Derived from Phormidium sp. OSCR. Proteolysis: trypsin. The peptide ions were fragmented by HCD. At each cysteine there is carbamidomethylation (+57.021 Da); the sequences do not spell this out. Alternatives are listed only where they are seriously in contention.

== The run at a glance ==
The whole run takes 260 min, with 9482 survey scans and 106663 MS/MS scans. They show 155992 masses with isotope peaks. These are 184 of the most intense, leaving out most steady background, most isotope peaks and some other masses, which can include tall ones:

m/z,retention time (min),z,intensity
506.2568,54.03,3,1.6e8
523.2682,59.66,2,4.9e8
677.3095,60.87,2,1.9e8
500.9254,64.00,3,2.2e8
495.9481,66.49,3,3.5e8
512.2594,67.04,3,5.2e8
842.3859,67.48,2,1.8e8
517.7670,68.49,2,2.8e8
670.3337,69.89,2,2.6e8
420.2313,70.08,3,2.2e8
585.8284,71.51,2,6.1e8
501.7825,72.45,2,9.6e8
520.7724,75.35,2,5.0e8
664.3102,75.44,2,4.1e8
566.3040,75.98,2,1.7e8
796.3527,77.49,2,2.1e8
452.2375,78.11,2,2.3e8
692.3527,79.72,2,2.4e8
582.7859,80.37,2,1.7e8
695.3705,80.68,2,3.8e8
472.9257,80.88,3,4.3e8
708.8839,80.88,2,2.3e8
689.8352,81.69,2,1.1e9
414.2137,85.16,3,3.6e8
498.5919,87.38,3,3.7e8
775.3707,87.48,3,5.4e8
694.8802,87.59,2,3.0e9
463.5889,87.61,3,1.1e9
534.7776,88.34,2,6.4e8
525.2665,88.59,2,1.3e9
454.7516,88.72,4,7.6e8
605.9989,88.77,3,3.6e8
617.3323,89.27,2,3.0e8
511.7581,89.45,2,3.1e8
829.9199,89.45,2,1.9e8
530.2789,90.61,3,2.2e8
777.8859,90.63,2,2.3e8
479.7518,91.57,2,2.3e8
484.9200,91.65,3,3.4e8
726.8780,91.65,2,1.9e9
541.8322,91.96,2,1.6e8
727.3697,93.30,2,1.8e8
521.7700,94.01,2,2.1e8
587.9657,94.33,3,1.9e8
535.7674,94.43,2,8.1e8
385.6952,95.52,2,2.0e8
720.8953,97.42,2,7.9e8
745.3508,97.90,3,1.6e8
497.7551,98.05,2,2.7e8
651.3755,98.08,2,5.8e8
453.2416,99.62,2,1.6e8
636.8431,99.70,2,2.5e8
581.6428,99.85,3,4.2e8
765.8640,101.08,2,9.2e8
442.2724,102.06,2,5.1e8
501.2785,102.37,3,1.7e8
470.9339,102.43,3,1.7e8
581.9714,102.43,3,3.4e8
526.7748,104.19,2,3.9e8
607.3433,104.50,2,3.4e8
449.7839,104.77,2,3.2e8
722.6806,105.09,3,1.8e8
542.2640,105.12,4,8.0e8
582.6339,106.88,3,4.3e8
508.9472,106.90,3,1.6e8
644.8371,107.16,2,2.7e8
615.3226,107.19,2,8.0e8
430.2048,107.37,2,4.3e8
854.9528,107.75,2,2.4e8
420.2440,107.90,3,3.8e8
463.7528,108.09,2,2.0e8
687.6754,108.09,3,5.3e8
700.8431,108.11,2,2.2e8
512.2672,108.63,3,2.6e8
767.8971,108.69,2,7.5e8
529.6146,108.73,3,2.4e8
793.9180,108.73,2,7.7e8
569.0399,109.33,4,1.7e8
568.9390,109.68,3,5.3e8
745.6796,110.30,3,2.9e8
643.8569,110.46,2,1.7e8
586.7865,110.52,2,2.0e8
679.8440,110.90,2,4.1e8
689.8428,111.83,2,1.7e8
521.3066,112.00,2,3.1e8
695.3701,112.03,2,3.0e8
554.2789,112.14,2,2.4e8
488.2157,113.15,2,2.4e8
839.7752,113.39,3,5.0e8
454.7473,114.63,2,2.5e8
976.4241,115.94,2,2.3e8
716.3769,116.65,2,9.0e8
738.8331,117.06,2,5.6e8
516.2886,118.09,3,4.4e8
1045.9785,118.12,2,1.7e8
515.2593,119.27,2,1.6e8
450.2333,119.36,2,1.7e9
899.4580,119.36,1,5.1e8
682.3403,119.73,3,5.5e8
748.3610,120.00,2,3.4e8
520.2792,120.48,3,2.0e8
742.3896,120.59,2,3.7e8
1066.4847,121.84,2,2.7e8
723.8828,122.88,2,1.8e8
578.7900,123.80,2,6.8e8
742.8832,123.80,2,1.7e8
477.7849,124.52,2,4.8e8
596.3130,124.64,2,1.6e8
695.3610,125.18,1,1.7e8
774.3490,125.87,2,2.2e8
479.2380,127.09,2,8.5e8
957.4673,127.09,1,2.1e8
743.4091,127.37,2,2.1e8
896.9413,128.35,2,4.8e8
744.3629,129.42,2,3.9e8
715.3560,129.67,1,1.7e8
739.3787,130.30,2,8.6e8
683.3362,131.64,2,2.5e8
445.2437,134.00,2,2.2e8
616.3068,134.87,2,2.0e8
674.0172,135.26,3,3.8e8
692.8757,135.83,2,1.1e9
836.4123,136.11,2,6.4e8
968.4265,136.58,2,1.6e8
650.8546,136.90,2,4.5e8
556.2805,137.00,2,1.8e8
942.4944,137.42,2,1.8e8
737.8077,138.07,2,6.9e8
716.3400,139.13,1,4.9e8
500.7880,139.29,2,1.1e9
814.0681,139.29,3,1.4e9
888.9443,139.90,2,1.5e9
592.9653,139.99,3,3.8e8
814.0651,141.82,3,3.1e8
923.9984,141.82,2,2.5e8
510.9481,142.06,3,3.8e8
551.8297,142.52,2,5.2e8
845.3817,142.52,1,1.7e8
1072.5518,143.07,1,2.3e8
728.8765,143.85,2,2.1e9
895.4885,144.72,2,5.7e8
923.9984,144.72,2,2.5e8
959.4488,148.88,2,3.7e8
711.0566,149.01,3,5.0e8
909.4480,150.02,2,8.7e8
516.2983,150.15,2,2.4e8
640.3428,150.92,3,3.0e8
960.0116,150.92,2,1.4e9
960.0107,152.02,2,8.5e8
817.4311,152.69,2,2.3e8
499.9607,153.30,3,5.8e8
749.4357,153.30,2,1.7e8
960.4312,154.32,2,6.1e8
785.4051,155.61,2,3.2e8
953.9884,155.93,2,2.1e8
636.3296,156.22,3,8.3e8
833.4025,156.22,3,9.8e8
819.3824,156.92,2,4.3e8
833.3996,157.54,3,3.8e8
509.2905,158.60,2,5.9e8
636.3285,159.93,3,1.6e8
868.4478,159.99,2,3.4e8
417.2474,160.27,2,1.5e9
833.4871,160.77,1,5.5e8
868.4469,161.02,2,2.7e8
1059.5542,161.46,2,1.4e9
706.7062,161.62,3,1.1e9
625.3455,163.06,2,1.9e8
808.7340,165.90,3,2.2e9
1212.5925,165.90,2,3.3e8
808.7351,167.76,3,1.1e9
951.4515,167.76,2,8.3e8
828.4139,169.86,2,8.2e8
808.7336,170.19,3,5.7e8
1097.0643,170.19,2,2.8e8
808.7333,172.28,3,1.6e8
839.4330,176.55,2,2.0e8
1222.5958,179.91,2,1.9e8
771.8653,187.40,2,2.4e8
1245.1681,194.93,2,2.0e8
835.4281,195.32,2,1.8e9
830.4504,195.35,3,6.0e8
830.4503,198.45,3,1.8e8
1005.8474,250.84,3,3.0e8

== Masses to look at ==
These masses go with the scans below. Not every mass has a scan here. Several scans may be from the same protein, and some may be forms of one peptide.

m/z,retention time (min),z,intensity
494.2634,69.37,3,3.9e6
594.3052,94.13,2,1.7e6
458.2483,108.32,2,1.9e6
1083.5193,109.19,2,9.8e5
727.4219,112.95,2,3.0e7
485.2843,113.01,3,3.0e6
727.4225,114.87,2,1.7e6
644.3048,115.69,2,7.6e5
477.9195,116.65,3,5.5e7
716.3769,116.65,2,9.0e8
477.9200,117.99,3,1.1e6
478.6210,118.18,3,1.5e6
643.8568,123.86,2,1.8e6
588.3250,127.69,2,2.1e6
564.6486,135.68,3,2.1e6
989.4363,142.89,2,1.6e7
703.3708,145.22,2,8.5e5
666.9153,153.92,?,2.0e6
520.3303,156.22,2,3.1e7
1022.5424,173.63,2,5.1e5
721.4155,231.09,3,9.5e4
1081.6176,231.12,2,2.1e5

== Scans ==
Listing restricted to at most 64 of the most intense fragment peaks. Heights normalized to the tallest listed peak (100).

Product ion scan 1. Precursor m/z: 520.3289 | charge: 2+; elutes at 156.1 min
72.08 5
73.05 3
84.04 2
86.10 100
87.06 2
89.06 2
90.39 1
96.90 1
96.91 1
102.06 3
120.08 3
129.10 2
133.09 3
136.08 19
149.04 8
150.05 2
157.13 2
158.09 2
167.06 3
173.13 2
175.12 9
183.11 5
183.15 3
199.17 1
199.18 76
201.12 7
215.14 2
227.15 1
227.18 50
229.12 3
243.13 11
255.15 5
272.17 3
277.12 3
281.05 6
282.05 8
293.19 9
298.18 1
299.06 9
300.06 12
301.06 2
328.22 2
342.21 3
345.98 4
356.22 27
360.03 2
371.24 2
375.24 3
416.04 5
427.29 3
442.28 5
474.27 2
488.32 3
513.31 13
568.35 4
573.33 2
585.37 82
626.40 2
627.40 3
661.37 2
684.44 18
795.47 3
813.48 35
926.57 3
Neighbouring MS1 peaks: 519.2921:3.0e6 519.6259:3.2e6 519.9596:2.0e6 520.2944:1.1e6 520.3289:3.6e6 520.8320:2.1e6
Explained peaks: 72.08 Imm-V | 84.04 Imm-E-H2O | 86.10 Imm-L/I | 102.06 Imm-E | 158.09 y1-NH3 | 173.13 int. IS-CO | 175.12 y1 | 183.11 int. IS-H2O | 199.18 a2 | 201.12 int. IS | 215.14 int. LE-CO | 227.18 b2 | 229.12 int. EV | 243.13 int. LE | 293.19 y5++ | 298.18 int. PIS | 328.22 a3 | 342.21 int. LEV | 356.22 b3 | 375.24 y3 | 488.32 y4 | 568.35 y5-NH3 | 585.37 y5 | 684.44 y6 | 795.47 y7-H2O | 813.48 y7 | 926.57 y8
Assignment: LLEVPISLR (0.99)

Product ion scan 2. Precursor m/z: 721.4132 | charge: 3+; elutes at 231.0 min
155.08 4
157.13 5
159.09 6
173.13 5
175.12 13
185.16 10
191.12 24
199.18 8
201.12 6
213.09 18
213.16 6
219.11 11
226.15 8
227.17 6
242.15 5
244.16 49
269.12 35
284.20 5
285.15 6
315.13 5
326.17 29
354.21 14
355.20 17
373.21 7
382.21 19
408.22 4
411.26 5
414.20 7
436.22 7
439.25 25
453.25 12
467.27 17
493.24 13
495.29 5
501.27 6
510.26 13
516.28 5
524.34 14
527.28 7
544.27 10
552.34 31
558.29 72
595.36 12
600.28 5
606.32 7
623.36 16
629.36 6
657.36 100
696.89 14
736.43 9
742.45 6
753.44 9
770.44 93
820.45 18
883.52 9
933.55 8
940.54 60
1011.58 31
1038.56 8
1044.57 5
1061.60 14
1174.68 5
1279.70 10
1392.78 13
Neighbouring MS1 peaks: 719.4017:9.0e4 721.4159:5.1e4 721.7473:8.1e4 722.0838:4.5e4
Explained peaks: 155.08 int. PG | 185.16 int. IV-CO | 191.12 a2 | 199.18 int. LL-CO | 213.09 int. PD | 213.16 int. IV | 219.11 b2 | 226.15 y2-H2O | 227.17 int. LL | 242.15 int. LAG | 244.16 y2 | 269.12 int. PGN | 284.20 int. GII | 285.15 int. GNL | 315.13 int. GQE | 326.17 int. PDL | 355.20 y3-H2O | 373.21 y3 | 382.21 int. LPGN | 414.20 int. VGQE | 439.25 int. PDLL | 453.25 int. PGNLA | 501.27 y4 | 510.26 int. PGNLAG | 516.28 a5 | 544.27 b5 | 552.34 int. PDLLL | 558.29 y5 | 629.36 a6 | 657.36 b6 | 696.89 y14++ | 753.44 y15++ | 770.44 b7 | 883.52 y8 | 940.54 y9 | 1011.58 y10 | 1038.56 b10 | 1279.70 b13 | 1392.78 b14
Assignment: AFPDLLLPGNLAGIIVGQEPK (0.99)

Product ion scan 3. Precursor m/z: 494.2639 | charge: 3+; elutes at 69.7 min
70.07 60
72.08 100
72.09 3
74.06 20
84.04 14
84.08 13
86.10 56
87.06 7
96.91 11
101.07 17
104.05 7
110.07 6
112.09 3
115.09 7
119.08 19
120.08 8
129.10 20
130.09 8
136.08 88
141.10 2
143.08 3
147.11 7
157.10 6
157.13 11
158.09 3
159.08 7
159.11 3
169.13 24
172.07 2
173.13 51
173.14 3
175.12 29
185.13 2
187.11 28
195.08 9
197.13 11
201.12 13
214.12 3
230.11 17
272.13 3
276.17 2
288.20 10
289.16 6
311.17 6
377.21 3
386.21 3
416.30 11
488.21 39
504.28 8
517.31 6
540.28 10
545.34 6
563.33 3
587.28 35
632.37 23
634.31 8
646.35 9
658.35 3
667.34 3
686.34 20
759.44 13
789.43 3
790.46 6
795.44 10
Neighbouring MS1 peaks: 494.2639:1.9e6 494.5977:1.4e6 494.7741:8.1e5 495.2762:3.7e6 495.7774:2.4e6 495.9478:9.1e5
Explained peaks: 72.08 Imm-V | 74.06 y1++ | 84.04 Imm-E-H2O | 84.08 Imm-K-NH3 | 86.10 Imm-L/I | 112.09 Imm-R-NH3 | 129.10 y1-H2O | 130.09 y1-NH3 | 136.08 Imm-Y | 147.11 y1 | 272.13 b2 | 416.30 y3 | 488.21 b4 | 545.34 y4 | 587.28 b5 | 632.37 y5 | 658.35 a6 | 686.34 b6 | 795.44 y6
Assignment: DRTDVVYSEIRK (0.99)

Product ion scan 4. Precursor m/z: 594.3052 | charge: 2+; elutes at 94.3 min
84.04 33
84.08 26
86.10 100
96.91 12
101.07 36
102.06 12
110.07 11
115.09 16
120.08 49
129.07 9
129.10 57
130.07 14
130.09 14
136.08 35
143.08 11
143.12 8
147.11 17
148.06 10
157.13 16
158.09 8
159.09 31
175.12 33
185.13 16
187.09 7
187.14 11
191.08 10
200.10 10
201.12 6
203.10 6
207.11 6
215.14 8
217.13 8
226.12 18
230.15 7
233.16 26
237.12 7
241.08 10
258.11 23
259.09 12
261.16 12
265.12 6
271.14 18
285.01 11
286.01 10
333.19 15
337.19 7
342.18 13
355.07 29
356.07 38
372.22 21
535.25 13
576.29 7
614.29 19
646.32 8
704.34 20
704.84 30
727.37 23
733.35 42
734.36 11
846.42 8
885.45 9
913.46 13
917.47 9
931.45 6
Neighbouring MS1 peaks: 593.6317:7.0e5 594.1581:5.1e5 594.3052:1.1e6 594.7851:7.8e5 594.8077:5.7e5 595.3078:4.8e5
Explained peaks: 84.04 Imm-Q-NH3 | 84.08 Imm-K-NH3 | 86.10 Imm-L/I | 101.07 Imm-Q | 115.09 a2 | 129.10 y1-H2O | 130.09 y1-NH3 | 143.08 b2 | 147.11 y1 | 159.09 Imm-W | 271.14 b3 | 333.19 y2 | 342.18 b4 | 535.25 y4 | 733.35 y6 | 917.47 y8
Assignment: AAQALPTDSWK (0.99)

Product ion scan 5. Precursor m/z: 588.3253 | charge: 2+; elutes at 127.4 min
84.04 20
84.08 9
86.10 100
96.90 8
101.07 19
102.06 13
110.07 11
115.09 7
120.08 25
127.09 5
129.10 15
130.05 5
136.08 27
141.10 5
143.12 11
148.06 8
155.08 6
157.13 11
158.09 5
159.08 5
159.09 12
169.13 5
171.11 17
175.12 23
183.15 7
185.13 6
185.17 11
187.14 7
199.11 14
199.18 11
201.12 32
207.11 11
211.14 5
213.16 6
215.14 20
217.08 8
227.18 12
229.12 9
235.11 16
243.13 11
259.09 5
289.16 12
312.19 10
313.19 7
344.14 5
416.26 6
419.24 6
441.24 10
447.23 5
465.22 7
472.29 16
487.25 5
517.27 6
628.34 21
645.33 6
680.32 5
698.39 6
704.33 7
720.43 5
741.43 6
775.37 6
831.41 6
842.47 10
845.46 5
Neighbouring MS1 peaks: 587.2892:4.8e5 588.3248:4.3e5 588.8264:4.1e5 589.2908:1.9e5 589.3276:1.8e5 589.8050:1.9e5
Explained peaks: 84.04 Imm-Q-NH3 | 86.10 Imm-L/I | 101.07 Imm-Q | 136.08 Imm-Y | 158.09 y1-NH3 | 175.12 y1 | 207.11 a2 | 235.11 b2 | 312.19 int. TLP | 416.26 y3 | 628.34 y5 | 741.43 y6 | 842.47 y7
Assignment: YAVTLPDQLR (0.90)

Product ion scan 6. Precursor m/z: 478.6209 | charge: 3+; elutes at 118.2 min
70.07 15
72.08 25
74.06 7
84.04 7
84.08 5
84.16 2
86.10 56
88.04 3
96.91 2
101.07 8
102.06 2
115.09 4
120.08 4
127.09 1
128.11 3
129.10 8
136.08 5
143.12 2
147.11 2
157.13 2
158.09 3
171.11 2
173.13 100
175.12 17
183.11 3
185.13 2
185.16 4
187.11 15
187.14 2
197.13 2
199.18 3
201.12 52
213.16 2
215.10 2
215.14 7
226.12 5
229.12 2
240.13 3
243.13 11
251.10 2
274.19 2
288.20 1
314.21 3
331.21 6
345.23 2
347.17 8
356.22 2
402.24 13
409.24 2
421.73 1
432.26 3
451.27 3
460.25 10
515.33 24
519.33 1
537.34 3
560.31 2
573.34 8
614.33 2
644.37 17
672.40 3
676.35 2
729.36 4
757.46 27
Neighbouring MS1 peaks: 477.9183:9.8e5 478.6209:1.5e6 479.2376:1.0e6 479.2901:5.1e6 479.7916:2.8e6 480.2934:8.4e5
Explained peaks: 70.07 Imm-P | 72.08 Imm-V | 74.06 Imm-T | 84.04 Imm-Q-NH3 | 84.08 Imm-K-NH3 | 86.10 Imm-L/I | 88.04 Imm-D | 101.07 Imm-Q | 158.09 y1-NH3 | 175.12 y1 | 347.17 y3 | 409.24 int. PPIT | 460.25 y4 | 519.33 b5-H2O | 537.34 b5 | 573.34 y5 | 644.37 y12-H2O++ | 672.40 y6
Assignment: KPPITPQVLLGDR (0.90)
Looks chimeric with: TVLELAGVR [z=2] - 201.12 b2 | 274.19 y2 | 331.21 y3 | 402.24 y4 | 515.33 y5 | 757.46 y7

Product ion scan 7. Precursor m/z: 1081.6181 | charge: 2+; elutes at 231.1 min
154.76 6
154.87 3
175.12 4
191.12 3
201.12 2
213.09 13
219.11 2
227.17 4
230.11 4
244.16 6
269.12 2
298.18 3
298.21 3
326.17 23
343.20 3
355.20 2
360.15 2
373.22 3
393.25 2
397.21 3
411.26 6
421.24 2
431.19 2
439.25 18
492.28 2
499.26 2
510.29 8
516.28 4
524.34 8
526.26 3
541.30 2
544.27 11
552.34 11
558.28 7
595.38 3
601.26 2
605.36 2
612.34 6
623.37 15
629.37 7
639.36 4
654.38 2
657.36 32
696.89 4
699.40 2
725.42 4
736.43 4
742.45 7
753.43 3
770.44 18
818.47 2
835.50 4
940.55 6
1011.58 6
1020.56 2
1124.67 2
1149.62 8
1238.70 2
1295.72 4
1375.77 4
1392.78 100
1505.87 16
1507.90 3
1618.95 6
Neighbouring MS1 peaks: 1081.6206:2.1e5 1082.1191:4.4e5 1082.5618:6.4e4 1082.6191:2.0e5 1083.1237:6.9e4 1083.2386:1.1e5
The same neutral mass as scan 2, at another charge and at about the same time. Shared peaks include that scan's b6, b7, b14, y2, y9, y10, y14++ and y15++.
Explained peaks: 191.12 a2 | 213.09 int. PD | 219.11 b2 | 227.17 int. LL | 244.16 y2 | 269.12 int. PGN | 326.17 int. PDL | 355.20 y3-H2O | 360.15 int. FPD | 431.19 b4 | 439.25 int. PDLL | 516.28 a5 | 526.26 b5-H2O | 544.27 b5 | 552.34 int. PDLLL | 629.37 a6 | 657.36 b6 | 696.89 y14++ | 742.45 a7 | 753.43 y15++ | 770.44 b7 | 940.55 y9 | 1011.58 y10 | 1124.67 y11 | 1238.70 y12 | 1295.72 y13 | 1375.77 b14-NH3 | 1392.78 b14 | 1505.87 b15 | 1618.95 y16
Assignment: AFPDLLLPGNLAGIIVGQEPK (0.99)

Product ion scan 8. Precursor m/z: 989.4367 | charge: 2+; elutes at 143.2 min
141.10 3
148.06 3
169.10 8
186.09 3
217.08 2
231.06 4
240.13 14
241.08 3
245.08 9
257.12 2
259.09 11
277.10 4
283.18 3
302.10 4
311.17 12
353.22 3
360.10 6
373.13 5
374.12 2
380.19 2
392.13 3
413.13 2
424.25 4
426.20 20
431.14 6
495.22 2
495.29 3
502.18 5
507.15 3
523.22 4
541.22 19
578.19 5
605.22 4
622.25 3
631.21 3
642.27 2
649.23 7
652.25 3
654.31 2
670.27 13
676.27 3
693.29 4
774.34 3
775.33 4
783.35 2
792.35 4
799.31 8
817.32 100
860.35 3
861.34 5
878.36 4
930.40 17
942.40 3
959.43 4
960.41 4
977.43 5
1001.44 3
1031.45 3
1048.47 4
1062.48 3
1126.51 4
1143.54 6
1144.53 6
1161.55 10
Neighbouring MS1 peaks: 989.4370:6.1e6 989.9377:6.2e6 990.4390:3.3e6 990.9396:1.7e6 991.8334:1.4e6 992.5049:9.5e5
Explained peaks: 141.10 int. PA-CO | 148.06 y1 | 169.10 int. PA | 186.09 b2 | 217.08 int. DE-CO | 231.06 int. DD | 240.13 int. PAA | 245.08 int. DE | 257.12 b3 | 259.09 y2-H2O | 277.10 y2 | 302.10 int. ADD | 311.17 int. PAAA | 353.22 int. ALPA | 360.10 int. DDE | 373.13 int. AADD | 374.12 y3-H2O | 392.13 y3 | 426.20 int. PAAAD | 431.14 int. ADDE | 507.15 y4 | 541.22 int. PAAADD | 578.19 y5 | 631.21 y6-H2O | 649.23 y6 | 676.27 b7-NH3 | 693.29 b7 | 799.31 y8-H2O | 817.32 y8 | 860.35 b9-H2O | 861.34 b9-NH3 | 878.36 b9 | 930.40 y9 | 959.43 b10-H2O | 960.41 b10-NH3 | 977.43 b10 | 1001.44 y10 | 1031.45 b11-NH3 | 1048.47 b11 | 1143.54 b12-H2O | 1144.53 b12-NH3 | 1161.55 b12
Assignment: GQATGYDNAVALPAAADDEE (0.99)

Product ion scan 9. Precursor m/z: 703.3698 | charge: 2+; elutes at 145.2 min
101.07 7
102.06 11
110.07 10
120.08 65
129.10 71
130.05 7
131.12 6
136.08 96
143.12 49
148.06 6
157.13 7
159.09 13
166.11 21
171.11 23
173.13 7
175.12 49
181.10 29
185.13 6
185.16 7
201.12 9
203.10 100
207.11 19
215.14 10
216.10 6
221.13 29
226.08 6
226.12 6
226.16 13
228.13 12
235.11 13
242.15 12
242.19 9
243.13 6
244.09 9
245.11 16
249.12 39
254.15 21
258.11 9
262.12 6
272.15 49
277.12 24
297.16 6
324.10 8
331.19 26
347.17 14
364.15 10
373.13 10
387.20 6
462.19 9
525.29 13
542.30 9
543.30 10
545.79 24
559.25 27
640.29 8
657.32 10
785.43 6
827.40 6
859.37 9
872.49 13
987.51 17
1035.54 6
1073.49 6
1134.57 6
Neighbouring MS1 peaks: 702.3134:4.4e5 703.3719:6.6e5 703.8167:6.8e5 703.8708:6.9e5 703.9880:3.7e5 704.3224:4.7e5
Explained peaks: 120.08 Imm-F | 143.12 a2 | 171.11 b2 | 203.10 y2 | 228.13 int. GGL | 254.15 b3-H2O | 331.19 y3 | 364.15 int. TFD | 872.49 y9 | 987.51 y10 | 1134.57 y11
Assignment: GLTFDSGGLNLKPS (0.90)

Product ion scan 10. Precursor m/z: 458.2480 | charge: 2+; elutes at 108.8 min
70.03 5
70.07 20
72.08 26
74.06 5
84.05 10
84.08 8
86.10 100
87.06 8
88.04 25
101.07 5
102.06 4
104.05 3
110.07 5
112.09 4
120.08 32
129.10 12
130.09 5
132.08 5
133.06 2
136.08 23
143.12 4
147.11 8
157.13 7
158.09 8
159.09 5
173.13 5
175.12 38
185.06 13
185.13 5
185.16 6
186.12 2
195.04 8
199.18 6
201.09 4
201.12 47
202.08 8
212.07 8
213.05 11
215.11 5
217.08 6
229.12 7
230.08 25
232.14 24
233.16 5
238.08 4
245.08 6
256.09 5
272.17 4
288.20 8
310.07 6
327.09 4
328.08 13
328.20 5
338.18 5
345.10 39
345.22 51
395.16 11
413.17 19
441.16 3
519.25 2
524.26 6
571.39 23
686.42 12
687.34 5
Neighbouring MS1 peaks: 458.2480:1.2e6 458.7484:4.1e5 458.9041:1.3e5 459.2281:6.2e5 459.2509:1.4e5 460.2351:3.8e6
Explained peaks: 86.10 Imm-L/I | 87.06 Imm-N | 88.04 a1 | 112.09 Imm-R-NH3 | 158.09 y1-NH3 | 175.12 y1 | 201.12 int. DL-CO | 202.08 a2 | 212.07 b2-H2O | 213.05 b2-NH3 | 215.11 y2-NH3 | 229.12 int. DL | 230.08 b2 | 232.14 y2 | 327.09 b3-H2O | 328.08 b3-NH3 | 328.20 y3-NH3 | 345.10 b3 | 345.22 y3 | 441.16 b4-NH3 | 571.39 y5 | 686.42 y6
Assignment: DNDLILGR (0.75)

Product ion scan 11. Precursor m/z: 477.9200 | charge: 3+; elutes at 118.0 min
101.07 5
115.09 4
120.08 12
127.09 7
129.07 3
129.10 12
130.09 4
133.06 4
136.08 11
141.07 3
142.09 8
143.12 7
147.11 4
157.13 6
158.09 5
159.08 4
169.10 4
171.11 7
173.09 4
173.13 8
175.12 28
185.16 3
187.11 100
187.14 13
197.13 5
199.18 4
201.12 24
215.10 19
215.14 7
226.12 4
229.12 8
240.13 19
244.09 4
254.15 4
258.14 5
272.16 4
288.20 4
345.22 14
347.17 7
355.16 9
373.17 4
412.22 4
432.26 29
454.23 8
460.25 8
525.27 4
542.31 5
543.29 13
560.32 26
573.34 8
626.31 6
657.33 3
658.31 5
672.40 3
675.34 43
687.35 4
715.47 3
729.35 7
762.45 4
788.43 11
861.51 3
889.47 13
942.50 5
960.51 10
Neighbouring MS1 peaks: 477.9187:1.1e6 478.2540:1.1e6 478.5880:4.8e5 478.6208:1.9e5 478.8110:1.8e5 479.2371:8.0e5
Explained peaks: nothing assigned
Assignment: no peptide assigned

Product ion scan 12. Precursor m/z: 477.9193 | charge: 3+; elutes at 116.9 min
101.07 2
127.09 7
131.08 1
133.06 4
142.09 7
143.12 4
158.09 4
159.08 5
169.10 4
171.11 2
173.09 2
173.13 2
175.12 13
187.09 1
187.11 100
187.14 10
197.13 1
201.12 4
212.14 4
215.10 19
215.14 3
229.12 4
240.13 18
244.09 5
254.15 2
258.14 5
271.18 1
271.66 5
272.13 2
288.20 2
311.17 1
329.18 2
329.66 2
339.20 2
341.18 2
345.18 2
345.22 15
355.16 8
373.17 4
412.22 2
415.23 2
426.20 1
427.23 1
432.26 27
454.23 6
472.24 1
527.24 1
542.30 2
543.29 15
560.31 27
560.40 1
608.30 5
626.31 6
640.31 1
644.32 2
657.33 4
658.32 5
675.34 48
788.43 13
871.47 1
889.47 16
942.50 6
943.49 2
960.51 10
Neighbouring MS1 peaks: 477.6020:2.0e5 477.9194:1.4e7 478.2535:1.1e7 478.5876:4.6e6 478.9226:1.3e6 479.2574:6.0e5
Explained peaks: nothing assigned
Assignment: unassigned

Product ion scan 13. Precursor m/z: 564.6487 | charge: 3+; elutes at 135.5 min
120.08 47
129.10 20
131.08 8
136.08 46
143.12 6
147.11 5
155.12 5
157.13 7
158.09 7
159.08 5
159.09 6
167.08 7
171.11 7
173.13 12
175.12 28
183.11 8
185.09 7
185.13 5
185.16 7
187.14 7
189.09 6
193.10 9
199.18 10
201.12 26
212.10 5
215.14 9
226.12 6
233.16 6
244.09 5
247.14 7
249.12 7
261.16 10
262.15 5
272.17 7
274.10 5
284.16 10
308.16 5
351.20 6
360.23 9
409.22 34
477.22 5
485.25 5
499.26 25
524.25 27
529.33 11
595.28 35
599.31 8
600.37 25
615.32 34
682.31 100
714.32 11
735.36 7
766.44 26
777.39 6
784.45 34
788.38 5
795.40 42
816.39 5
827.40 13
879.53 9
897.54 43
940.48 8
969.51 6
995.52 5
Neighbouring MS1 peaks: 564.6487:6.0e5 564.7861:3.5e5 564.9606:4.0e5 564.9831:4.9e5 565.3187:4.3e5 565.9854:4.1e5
Explained peaks: 120.08 Imm-F | 131.08 int. SA-CO | 157.13 int. IA-CO | 158.09 y1-NH3 | 159.08 int. SA | 159.09 b3++ | 167.08 int. PS-H2O | 173.13 int. TV-CO | 175.12 y1 | 183.11 int. TV-H2O | 185.09 int. PS | 185.13 int. IA | 189.09 int. ST | 201.12 int. TV | 262.15 y2 | 274.10 int. SAD | 409.22 y3 | 524.25 y4 | 529.33 b5 | 595.28 y5 | 600.37 b6 | 682.31 y6 | 766.44 b8-H2O | 777.39 y7-H2O | 784.45 b8 | 795.40 y7 | 879.53 b9-H2O | 897.54 b9 | 995.52 y9
Assignment: KSTVIAPSILSADFSR (0.99)

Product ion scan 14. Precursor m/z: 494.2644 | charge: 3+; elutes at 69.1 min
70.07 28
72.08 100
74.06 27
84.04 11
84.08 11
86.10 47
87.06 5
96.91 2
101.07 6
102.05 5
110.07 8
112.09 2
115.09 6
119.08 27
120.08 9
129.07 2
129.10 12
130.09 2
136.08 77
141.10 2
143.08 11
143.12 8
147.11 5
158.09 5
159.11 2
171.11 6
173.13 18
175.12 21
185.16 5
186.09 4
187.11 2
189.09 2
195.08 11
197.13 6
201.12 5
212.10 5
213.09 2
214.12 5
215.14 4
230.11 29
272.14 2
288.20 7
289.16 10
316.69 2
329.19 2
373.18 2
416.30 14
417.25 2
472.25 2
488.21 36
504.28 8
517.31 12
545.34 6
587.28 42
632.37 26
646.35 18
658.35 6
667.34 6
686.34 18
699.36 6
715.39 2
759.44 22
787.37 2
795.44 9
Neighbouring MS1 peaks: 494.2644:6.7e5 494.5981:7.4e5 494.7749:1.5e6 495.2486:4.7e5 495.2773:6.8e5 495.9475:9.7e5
Same precursor as scan 3. The peaks in common include scan 3's b5, b6, y1, y1++, y3, y4, y5 and y6.
Explained peaks: 72.08 Imm-V | 74.06 y1++ | 84.04 Imm-E-H2O | 84.08 Imm-K-NH3 | 86.10 Imm-L/I | 102.05 Imm-E | 112.09 Imm-R-NH3 | 129.10 y1-H2O | 130.09 y1-NH3 | 136.08 Imm-Y | 147.11 y1 | 272.14 b2 | 316.69 y5++ | 373.18 b3 | 416.30 y3 | 488.21 b4 | 545.34 y4 | 587.28 b5 | 632.37 y5 | 658.35 a6 | 686.34 b6 | 795.44 y6
Assignment: DRTDVVYSEIRK (0.99)

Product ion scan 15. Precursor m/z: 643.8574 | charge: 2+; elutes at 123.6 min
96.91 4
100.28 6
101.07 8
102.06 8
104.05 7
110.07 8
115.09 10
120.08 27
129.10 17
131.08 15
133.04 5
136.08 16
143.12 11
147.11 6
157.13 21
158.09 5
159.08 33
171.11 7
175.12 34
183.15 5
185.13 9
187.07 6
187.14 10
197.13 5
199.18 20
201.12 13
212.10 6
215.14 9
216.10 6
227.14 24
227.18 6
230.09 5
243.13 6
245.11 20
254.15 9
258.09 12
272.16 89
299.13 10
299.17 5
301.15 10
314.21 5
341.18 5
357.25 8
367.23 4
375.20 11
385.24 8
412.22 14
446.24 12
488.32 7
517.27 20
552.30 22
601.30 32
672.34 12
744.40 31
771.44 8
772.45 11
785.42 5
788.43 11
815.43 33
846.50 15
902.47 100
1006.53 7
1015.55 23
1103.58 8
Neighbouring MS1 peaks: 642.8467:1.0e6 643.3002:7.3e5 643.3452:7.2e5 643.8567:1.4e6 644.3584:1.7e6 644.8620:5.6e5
Explained peaks: 101.07 Imm-Q | 102.06 Imm-E | 131.08 a2 | 143.12 int. AV-CO | 157.13 int. AL-CO | 158.09 y1-NH3 | 159.08 b2 | 171.11 int. AV | 175.12 y1 | 185.13 int. AL | 199.18 int. LI-CO | 201.12 int. IS | 227.18 int. LI | 254.15 b3-H2O | 272.16 b3 | 299.17 int. AVQ | 314.21 int. LIS | 357.25 a4 | 367.23 b4-H2O | 375.20 y3 | 385.24 b4 | 446.24 y4 | 517.27 y5 | 744.40 y7 | 815.43 y8 | 902.47 y9 | 1015.55 y10
Assignment: SALISAVQAAAER (0.99)

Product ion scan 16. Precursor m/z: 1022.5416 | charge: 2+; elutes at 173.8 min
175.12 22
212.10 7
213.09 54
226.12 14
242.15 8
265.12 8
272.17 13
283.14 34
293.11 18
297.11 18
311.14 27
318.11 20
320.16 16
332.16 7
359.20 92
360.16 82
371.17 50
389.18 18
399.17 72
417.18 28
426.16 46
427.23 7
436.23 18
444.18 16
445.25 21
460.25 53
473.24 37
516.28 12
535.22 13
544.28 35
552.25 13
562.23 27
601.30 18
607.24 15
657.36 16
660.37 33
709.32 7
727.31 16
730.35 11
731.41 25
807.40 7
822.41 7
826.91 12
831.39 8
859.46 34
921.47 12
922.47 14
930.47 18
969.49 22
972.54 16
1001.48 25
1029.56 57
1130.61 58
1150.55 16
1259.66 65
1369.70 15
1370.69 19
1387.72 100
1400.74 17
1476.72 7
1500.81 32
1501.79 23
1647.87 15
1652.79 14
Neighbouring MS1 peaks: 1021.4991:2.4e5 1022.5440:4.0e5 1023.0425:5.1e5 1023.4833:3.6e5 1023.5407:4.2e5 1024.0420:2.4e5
Explained peaks: nothing assigned
Assignment: not identified

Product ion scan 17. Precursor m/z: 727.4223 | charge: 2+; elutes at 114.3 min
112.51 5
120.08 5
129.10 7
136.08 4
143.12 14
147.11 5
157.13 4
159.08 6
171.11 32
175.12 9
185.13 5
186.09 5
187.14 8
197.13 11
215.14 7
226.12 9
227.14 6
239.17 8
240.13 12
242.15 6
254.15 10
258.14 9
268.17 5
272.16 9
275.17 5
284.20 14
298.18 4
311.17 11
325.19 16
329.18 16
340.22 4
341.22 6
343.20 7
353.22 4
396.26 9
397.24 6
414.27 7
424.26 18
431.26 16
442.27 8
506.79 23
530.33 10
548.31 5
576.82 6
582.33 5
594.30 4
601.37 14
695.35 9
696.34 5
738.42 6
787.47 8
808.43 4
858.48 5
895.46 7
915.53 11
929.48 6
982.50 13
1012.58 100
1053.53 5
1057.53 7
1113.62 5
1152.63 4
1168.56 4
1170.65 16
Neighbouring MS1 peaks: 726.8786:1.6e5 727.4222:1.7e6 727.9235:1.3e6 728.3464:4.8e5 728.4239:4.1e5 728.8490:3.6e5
Explained peaks: 129.10 y1-H2O | 143.12 a2 | 147.11 y1 | 157.13 int. AL-CO | 159.08 int. GT | 171.11 b2 | 185.13 int. AL | 226.12 int. PGA | 242.15 int. ALG | 254.15 int. LGT-H2O | 258.14 y2-NH3 | 272.16 int. LGT | 275.17 y2 | 284.20 b3 | 329.18 int. ASVA | 341.22 b4 | 343.20 int. ALGT | 414.27 a5 | 424.26 b5-H2O | 431.26 y4 | 442.27 b5 | 506.79 y11++ | 530.33 y5 | 548.31 y12-H2O++ | 576.82 y13-H2O++ | 601.37 y6 | 787.47 y8 | 915.53 y10 | 1012.58 y11 | 1113.62 y12 | 1152.63 y13-H2O | 1170.65 y13
Assignment: VALGTPGASVAVGVQK (0.99)

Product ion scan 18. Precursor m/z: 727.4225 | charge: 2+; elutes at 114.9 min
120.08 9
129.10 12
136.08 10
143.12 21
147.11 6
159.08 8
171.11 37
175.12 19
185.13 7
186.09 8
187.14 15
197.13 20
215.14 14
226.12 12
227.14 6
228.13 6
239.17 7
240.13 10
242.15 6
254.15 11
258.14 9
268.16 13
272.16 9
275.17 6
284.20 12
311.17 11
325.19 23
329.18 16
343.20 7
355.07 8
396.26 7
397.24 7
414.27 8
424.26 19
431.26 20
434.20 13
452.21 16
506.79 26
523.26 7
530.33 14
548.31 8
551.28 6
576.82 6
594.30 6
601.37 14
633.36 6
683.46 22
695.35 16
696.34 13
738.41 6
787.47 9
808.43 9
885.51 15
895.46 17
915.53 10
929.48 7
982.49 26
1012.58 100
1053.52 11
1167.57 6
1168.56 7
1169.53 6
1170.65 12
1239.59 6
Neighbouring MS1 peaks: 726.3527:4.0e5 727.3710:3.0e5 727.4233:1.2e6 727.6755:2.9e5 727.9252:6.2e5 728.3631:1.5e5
Same precursor as scan 17. The peaks in common include that scan's y4, y5, y6, y8, y10, y11, y11++ and y13.
Explained peaks: 129.10 y1-H2O | 143.12 a2 | 147.11 y1 | 171.11 b2 | 226.12 int. PGA | 228.13 int. AVG | 242.15 int. ALG | 254.15 int. LGT-H2O | 258.14 y2-NH3 | 272.16 int. LGT | 275.17 y2 | 284.20 b3 | 329.18 int. ASVA | 343.20 int. ALGT | 424.26 b5-H2O | 431.26 y4 | 506.79 y11++ | 530.33 y5 | 548.31 y12-H2O++ | 576.82 y13-H2O++ | 601.37 y6 | 633.36 y14-H2O++ | 787.47 y8 | 915.53 y10 | 1012.58 y11 | 1170.65 y13
Assignment: VALGTPGASVAVGVQK (0.99)

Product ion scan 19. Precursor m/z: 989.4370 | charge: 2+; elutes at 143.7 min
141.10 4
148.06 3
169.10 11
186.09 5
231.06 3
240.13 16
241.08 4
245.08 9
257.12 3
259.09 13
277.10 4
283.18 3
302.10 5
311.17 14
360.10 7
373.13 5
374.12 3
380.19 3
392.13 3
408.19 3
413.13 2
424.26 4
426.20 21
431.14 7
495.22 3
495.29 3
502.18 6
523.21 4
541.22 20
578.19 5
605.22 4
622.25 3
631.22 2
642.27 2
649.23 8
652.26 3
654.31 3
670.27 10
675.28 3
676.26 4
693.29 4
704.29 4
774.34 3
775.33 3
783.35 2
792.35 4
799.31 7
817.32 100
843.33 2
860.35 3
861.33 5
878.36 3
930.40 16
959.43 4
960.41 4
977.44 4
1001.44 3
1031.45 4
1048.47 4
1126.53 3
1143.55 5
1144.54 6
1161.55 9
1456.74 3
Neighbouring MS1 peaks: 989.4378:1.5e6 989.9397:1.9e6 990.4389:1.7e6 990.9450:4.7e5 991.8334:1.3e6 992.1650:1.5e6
The same precursor as scan 8. Recurring here: that scan's y1, y2, y3, y5, y6, y8, y9 and y10.
Explained peaks: 141.10 int. PA-CO | 148.06 y1 | 169.10 int. PA | 186.09 b2 | 231.06 int. DD | 240.13 int. PAA | 245.08 int. DE | 257.12 b3 | 259.09 y2-H2O | 277.10 y2 | 302.10 int. ADD | 311.17 int. PAAA | 360.10 int. DDE | 373.13 int. AADD | 374.12 y3-H2O | 392.13 y3 | 426.20 int. PAAAD | 431.14 int. ADDE | 541.22 int. PAAADD | 578.19 y5 | 631.22 y6-H2O | 649.23 y6 | 675.28 b7-H2O | 676.26 b7-NH3 | 693.29 b7 | 799.31 y8-H2O | 817.32 y8 | 860.35 b9-H2O | 861.33 b9-NH3 | 878.36 b9 | 930.40 y9 | 959.43 b10-H2O | 960.41 b10-NH3 | 977.44 b10 | 1001.44 y10 | 1031.45 b11-NH3 | 1048.47 b11 | 1143.55 b12-H2O | 1144.54 b12-NH3 | 1161.55 b12
Assignment: GQATGYDNAVALPAAADDEE (0.99)

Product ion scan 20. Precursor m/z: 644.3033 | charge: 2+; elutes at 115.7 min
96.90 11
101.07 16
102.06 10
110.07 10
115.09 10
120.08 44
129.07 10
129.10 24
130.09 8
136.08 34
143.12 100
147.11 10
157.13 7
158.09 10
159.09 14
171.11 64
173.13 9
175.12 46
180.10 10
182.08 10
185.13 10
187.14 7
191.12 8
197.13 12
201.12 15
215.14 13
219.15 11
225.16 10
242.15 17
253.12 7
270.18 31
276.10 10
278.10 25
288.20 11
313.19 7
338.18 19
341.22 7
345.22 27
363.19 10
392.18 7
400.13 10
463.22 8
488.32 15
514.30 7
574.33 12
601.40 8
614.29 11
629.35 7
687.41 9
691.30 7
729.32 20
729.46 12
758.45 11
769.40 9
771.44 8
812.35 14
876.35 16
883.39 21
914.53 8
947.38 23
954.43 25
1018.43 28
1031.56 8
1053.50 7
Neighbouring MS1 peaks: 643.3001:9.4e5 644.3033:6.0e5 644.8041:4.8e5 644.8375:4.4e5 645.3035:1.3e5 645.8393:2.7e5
Explained peaks: 102.06 Imm-E | 120.08 Imm-F | 136.08 Imm-Y | 143.12 a2 | 158.09 y1-NH3 | 171.11 b2 | 175.12 y1 | 242.15 int. VAA | 270.18 b3 | 338.18 y2 | 341.22 b4 | 614.29 y4 | 729.32 y5 | 876.35 y6 | 883.39 y7-CH4SO | 947.38 y7 | 954.43 y8-CH4SO | 1018.43 y8 | 1053.50 y9-CH4SO
Assignment: GIVAAM(+15.99)DFEYR (0.99)

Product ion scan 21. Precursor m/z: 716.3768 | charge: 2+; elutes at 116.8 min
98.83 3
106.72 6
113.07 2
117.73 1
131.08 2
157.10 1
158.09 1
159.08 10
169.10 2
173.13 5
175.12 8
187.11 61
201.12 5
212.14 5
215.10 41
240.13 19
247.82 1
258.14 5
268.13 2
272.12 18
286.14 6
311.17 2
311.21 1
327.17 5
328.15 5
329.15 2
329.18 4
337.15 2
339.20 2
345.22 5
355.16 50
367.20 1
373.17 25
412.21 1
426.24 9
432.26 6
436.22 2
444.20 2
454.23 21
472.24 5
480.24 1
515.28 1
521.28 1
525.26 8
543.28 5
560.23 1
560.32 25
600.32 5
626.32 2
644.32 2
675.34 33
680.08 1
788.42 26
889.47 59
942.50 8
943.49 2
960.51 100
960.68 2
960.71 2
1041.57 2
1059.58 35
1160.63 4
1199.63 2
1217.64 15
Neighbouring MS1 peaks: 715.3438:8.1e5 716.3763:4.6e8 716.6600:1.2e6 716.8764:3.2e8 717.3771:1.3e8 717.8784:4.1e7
Explained peaks: nothing assigned
Assignment: not identified

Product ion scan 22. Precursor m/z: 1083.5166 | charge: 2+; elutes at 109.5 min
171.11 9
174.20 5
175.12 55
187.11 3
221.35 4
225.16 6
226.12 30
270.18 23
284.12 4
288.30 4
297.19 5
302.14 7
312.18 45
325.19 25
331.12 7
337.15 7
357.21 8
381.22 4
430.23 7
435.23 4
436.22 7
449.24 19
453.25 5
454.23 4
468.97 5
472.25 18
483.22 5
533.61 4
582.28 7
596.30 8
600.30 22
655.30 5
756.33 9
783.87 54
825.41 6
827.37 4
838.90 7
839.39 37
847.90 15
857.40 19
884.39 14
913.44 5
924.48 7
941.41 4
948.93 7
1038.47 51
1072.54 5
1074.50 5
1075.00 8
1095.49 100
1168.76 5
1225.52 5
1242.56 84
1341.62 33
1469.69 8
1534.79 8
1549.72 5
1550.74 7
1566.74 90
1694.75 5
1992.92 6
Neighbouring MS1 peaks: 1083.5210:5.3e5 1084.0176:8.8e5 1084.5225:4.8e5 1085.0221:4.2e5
Explained peaks: nothing assigned
Assignment: no confident match

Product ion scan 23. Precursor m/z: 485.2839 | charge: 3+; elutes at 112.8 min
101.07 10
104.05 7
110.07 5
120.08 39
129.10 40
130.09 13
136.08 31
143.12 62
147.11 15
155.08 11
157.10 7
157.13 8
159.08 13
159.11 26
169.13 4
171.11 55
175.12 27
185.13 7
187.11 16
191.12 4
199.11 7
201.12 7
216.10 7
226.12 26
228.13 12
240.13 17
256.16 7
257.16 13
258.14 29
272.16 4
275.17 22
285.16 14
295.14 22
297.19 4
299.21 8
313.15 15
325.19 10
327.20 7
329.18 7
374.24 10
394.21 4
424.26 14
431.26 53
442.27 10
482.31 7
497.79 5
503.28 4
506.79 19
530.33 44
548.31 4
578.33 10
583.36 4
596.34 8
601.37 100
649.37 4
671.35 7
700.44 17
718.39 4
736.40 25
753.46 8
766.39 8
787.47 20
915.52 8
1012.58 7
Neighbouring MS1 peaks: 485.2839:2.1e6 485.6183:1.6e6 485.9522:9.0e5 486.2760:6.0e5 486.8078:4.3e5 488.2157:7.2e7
Same neutral mass as scan 17, at another charge. Shared peaks include scan 17's y2, y4, y5, y6, y8, y10, y11 and y11++.
Explained peaks: 101.07 Imm-Q | 129.10 y1-H2O | 130.09 y1-NH3 | 143.12 a2 | 147.11 y1 | 155.08 int. PG | 157.10 int. VG | 157.13 int. AL-CO | 159.08 int. GT | 159.11 int. SV-CO | 171.11 b2 | 185.13 int. AL | 187.11 int. SV | 199.11 int. TP | 216.10 int. GAS | 226.12 int. PGA | 228.13 int. VQ | 256.16 int. VGV | 257.16 y5-NH3++ | 258.14 y2-NH3 | 272.16 int. LGT | 275.17 y2 | 285.16 int. GVQ | 313.15 int. GTPG | 327.20 int. VAVG | 329.18 int. ASVA | 374.24 y3 | 424.26 b5-H2O | 431.26 y4 | 442.27 b5 | 497.79 y11-H2O++ | 506.79 y11++ | 530.33 y5 | 548.31 y12-H2O++ | 578.33 b7-H2O | 596.34 b7 | 601.37 y6 | 649.37 b8-H2O | 700.44 y7 | 736.40 b9-H2O | 787.47 y8 | 915.52 y10 | 1012.58 y11
Assignment: VALGTPGASVAVGVQK (0.99)

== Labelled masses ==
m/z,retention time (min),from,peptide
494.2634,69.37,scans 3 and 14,DRTDVVYSEIRK
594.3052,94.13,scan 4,AAQALPTDSWK
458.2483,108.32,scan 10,DNDLILGR (uncertain)
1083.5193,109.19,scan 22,unlabelled
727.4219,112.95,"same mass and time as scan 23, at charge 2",VALGTPGASVAVGVQK
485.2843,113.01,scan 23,VALGTPGASVAVGVQK
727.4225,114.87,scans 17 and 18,VALGTPGASVAVGVQK
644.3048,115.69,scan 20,GIVAAM(+15.99)DFEYR
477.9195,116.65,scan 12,unlabelled
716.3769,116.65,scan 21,unlabelled
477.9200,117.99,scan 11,unlabelled
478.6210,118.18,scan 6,KPPITPQVLLGDR
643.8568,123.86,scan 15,SALISAVQAAAER
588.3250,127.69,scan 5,YAVTLPDQLR
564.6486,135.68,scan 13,KSTVIAPSILSADFSR
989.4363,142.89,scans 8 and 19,GQATGYDNAVALPAAADDEE
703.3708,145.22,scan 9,GLTFDSGGLNLKPS
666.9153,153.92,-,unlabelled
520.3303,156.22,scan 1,LLEVPISLR
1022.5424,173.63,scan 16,unlabelled
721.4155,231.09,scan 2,AFPDLLLPGNLAGIIVGQEPK
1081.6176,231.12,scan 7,AFPDLLLPGNLAGIIVGQEPK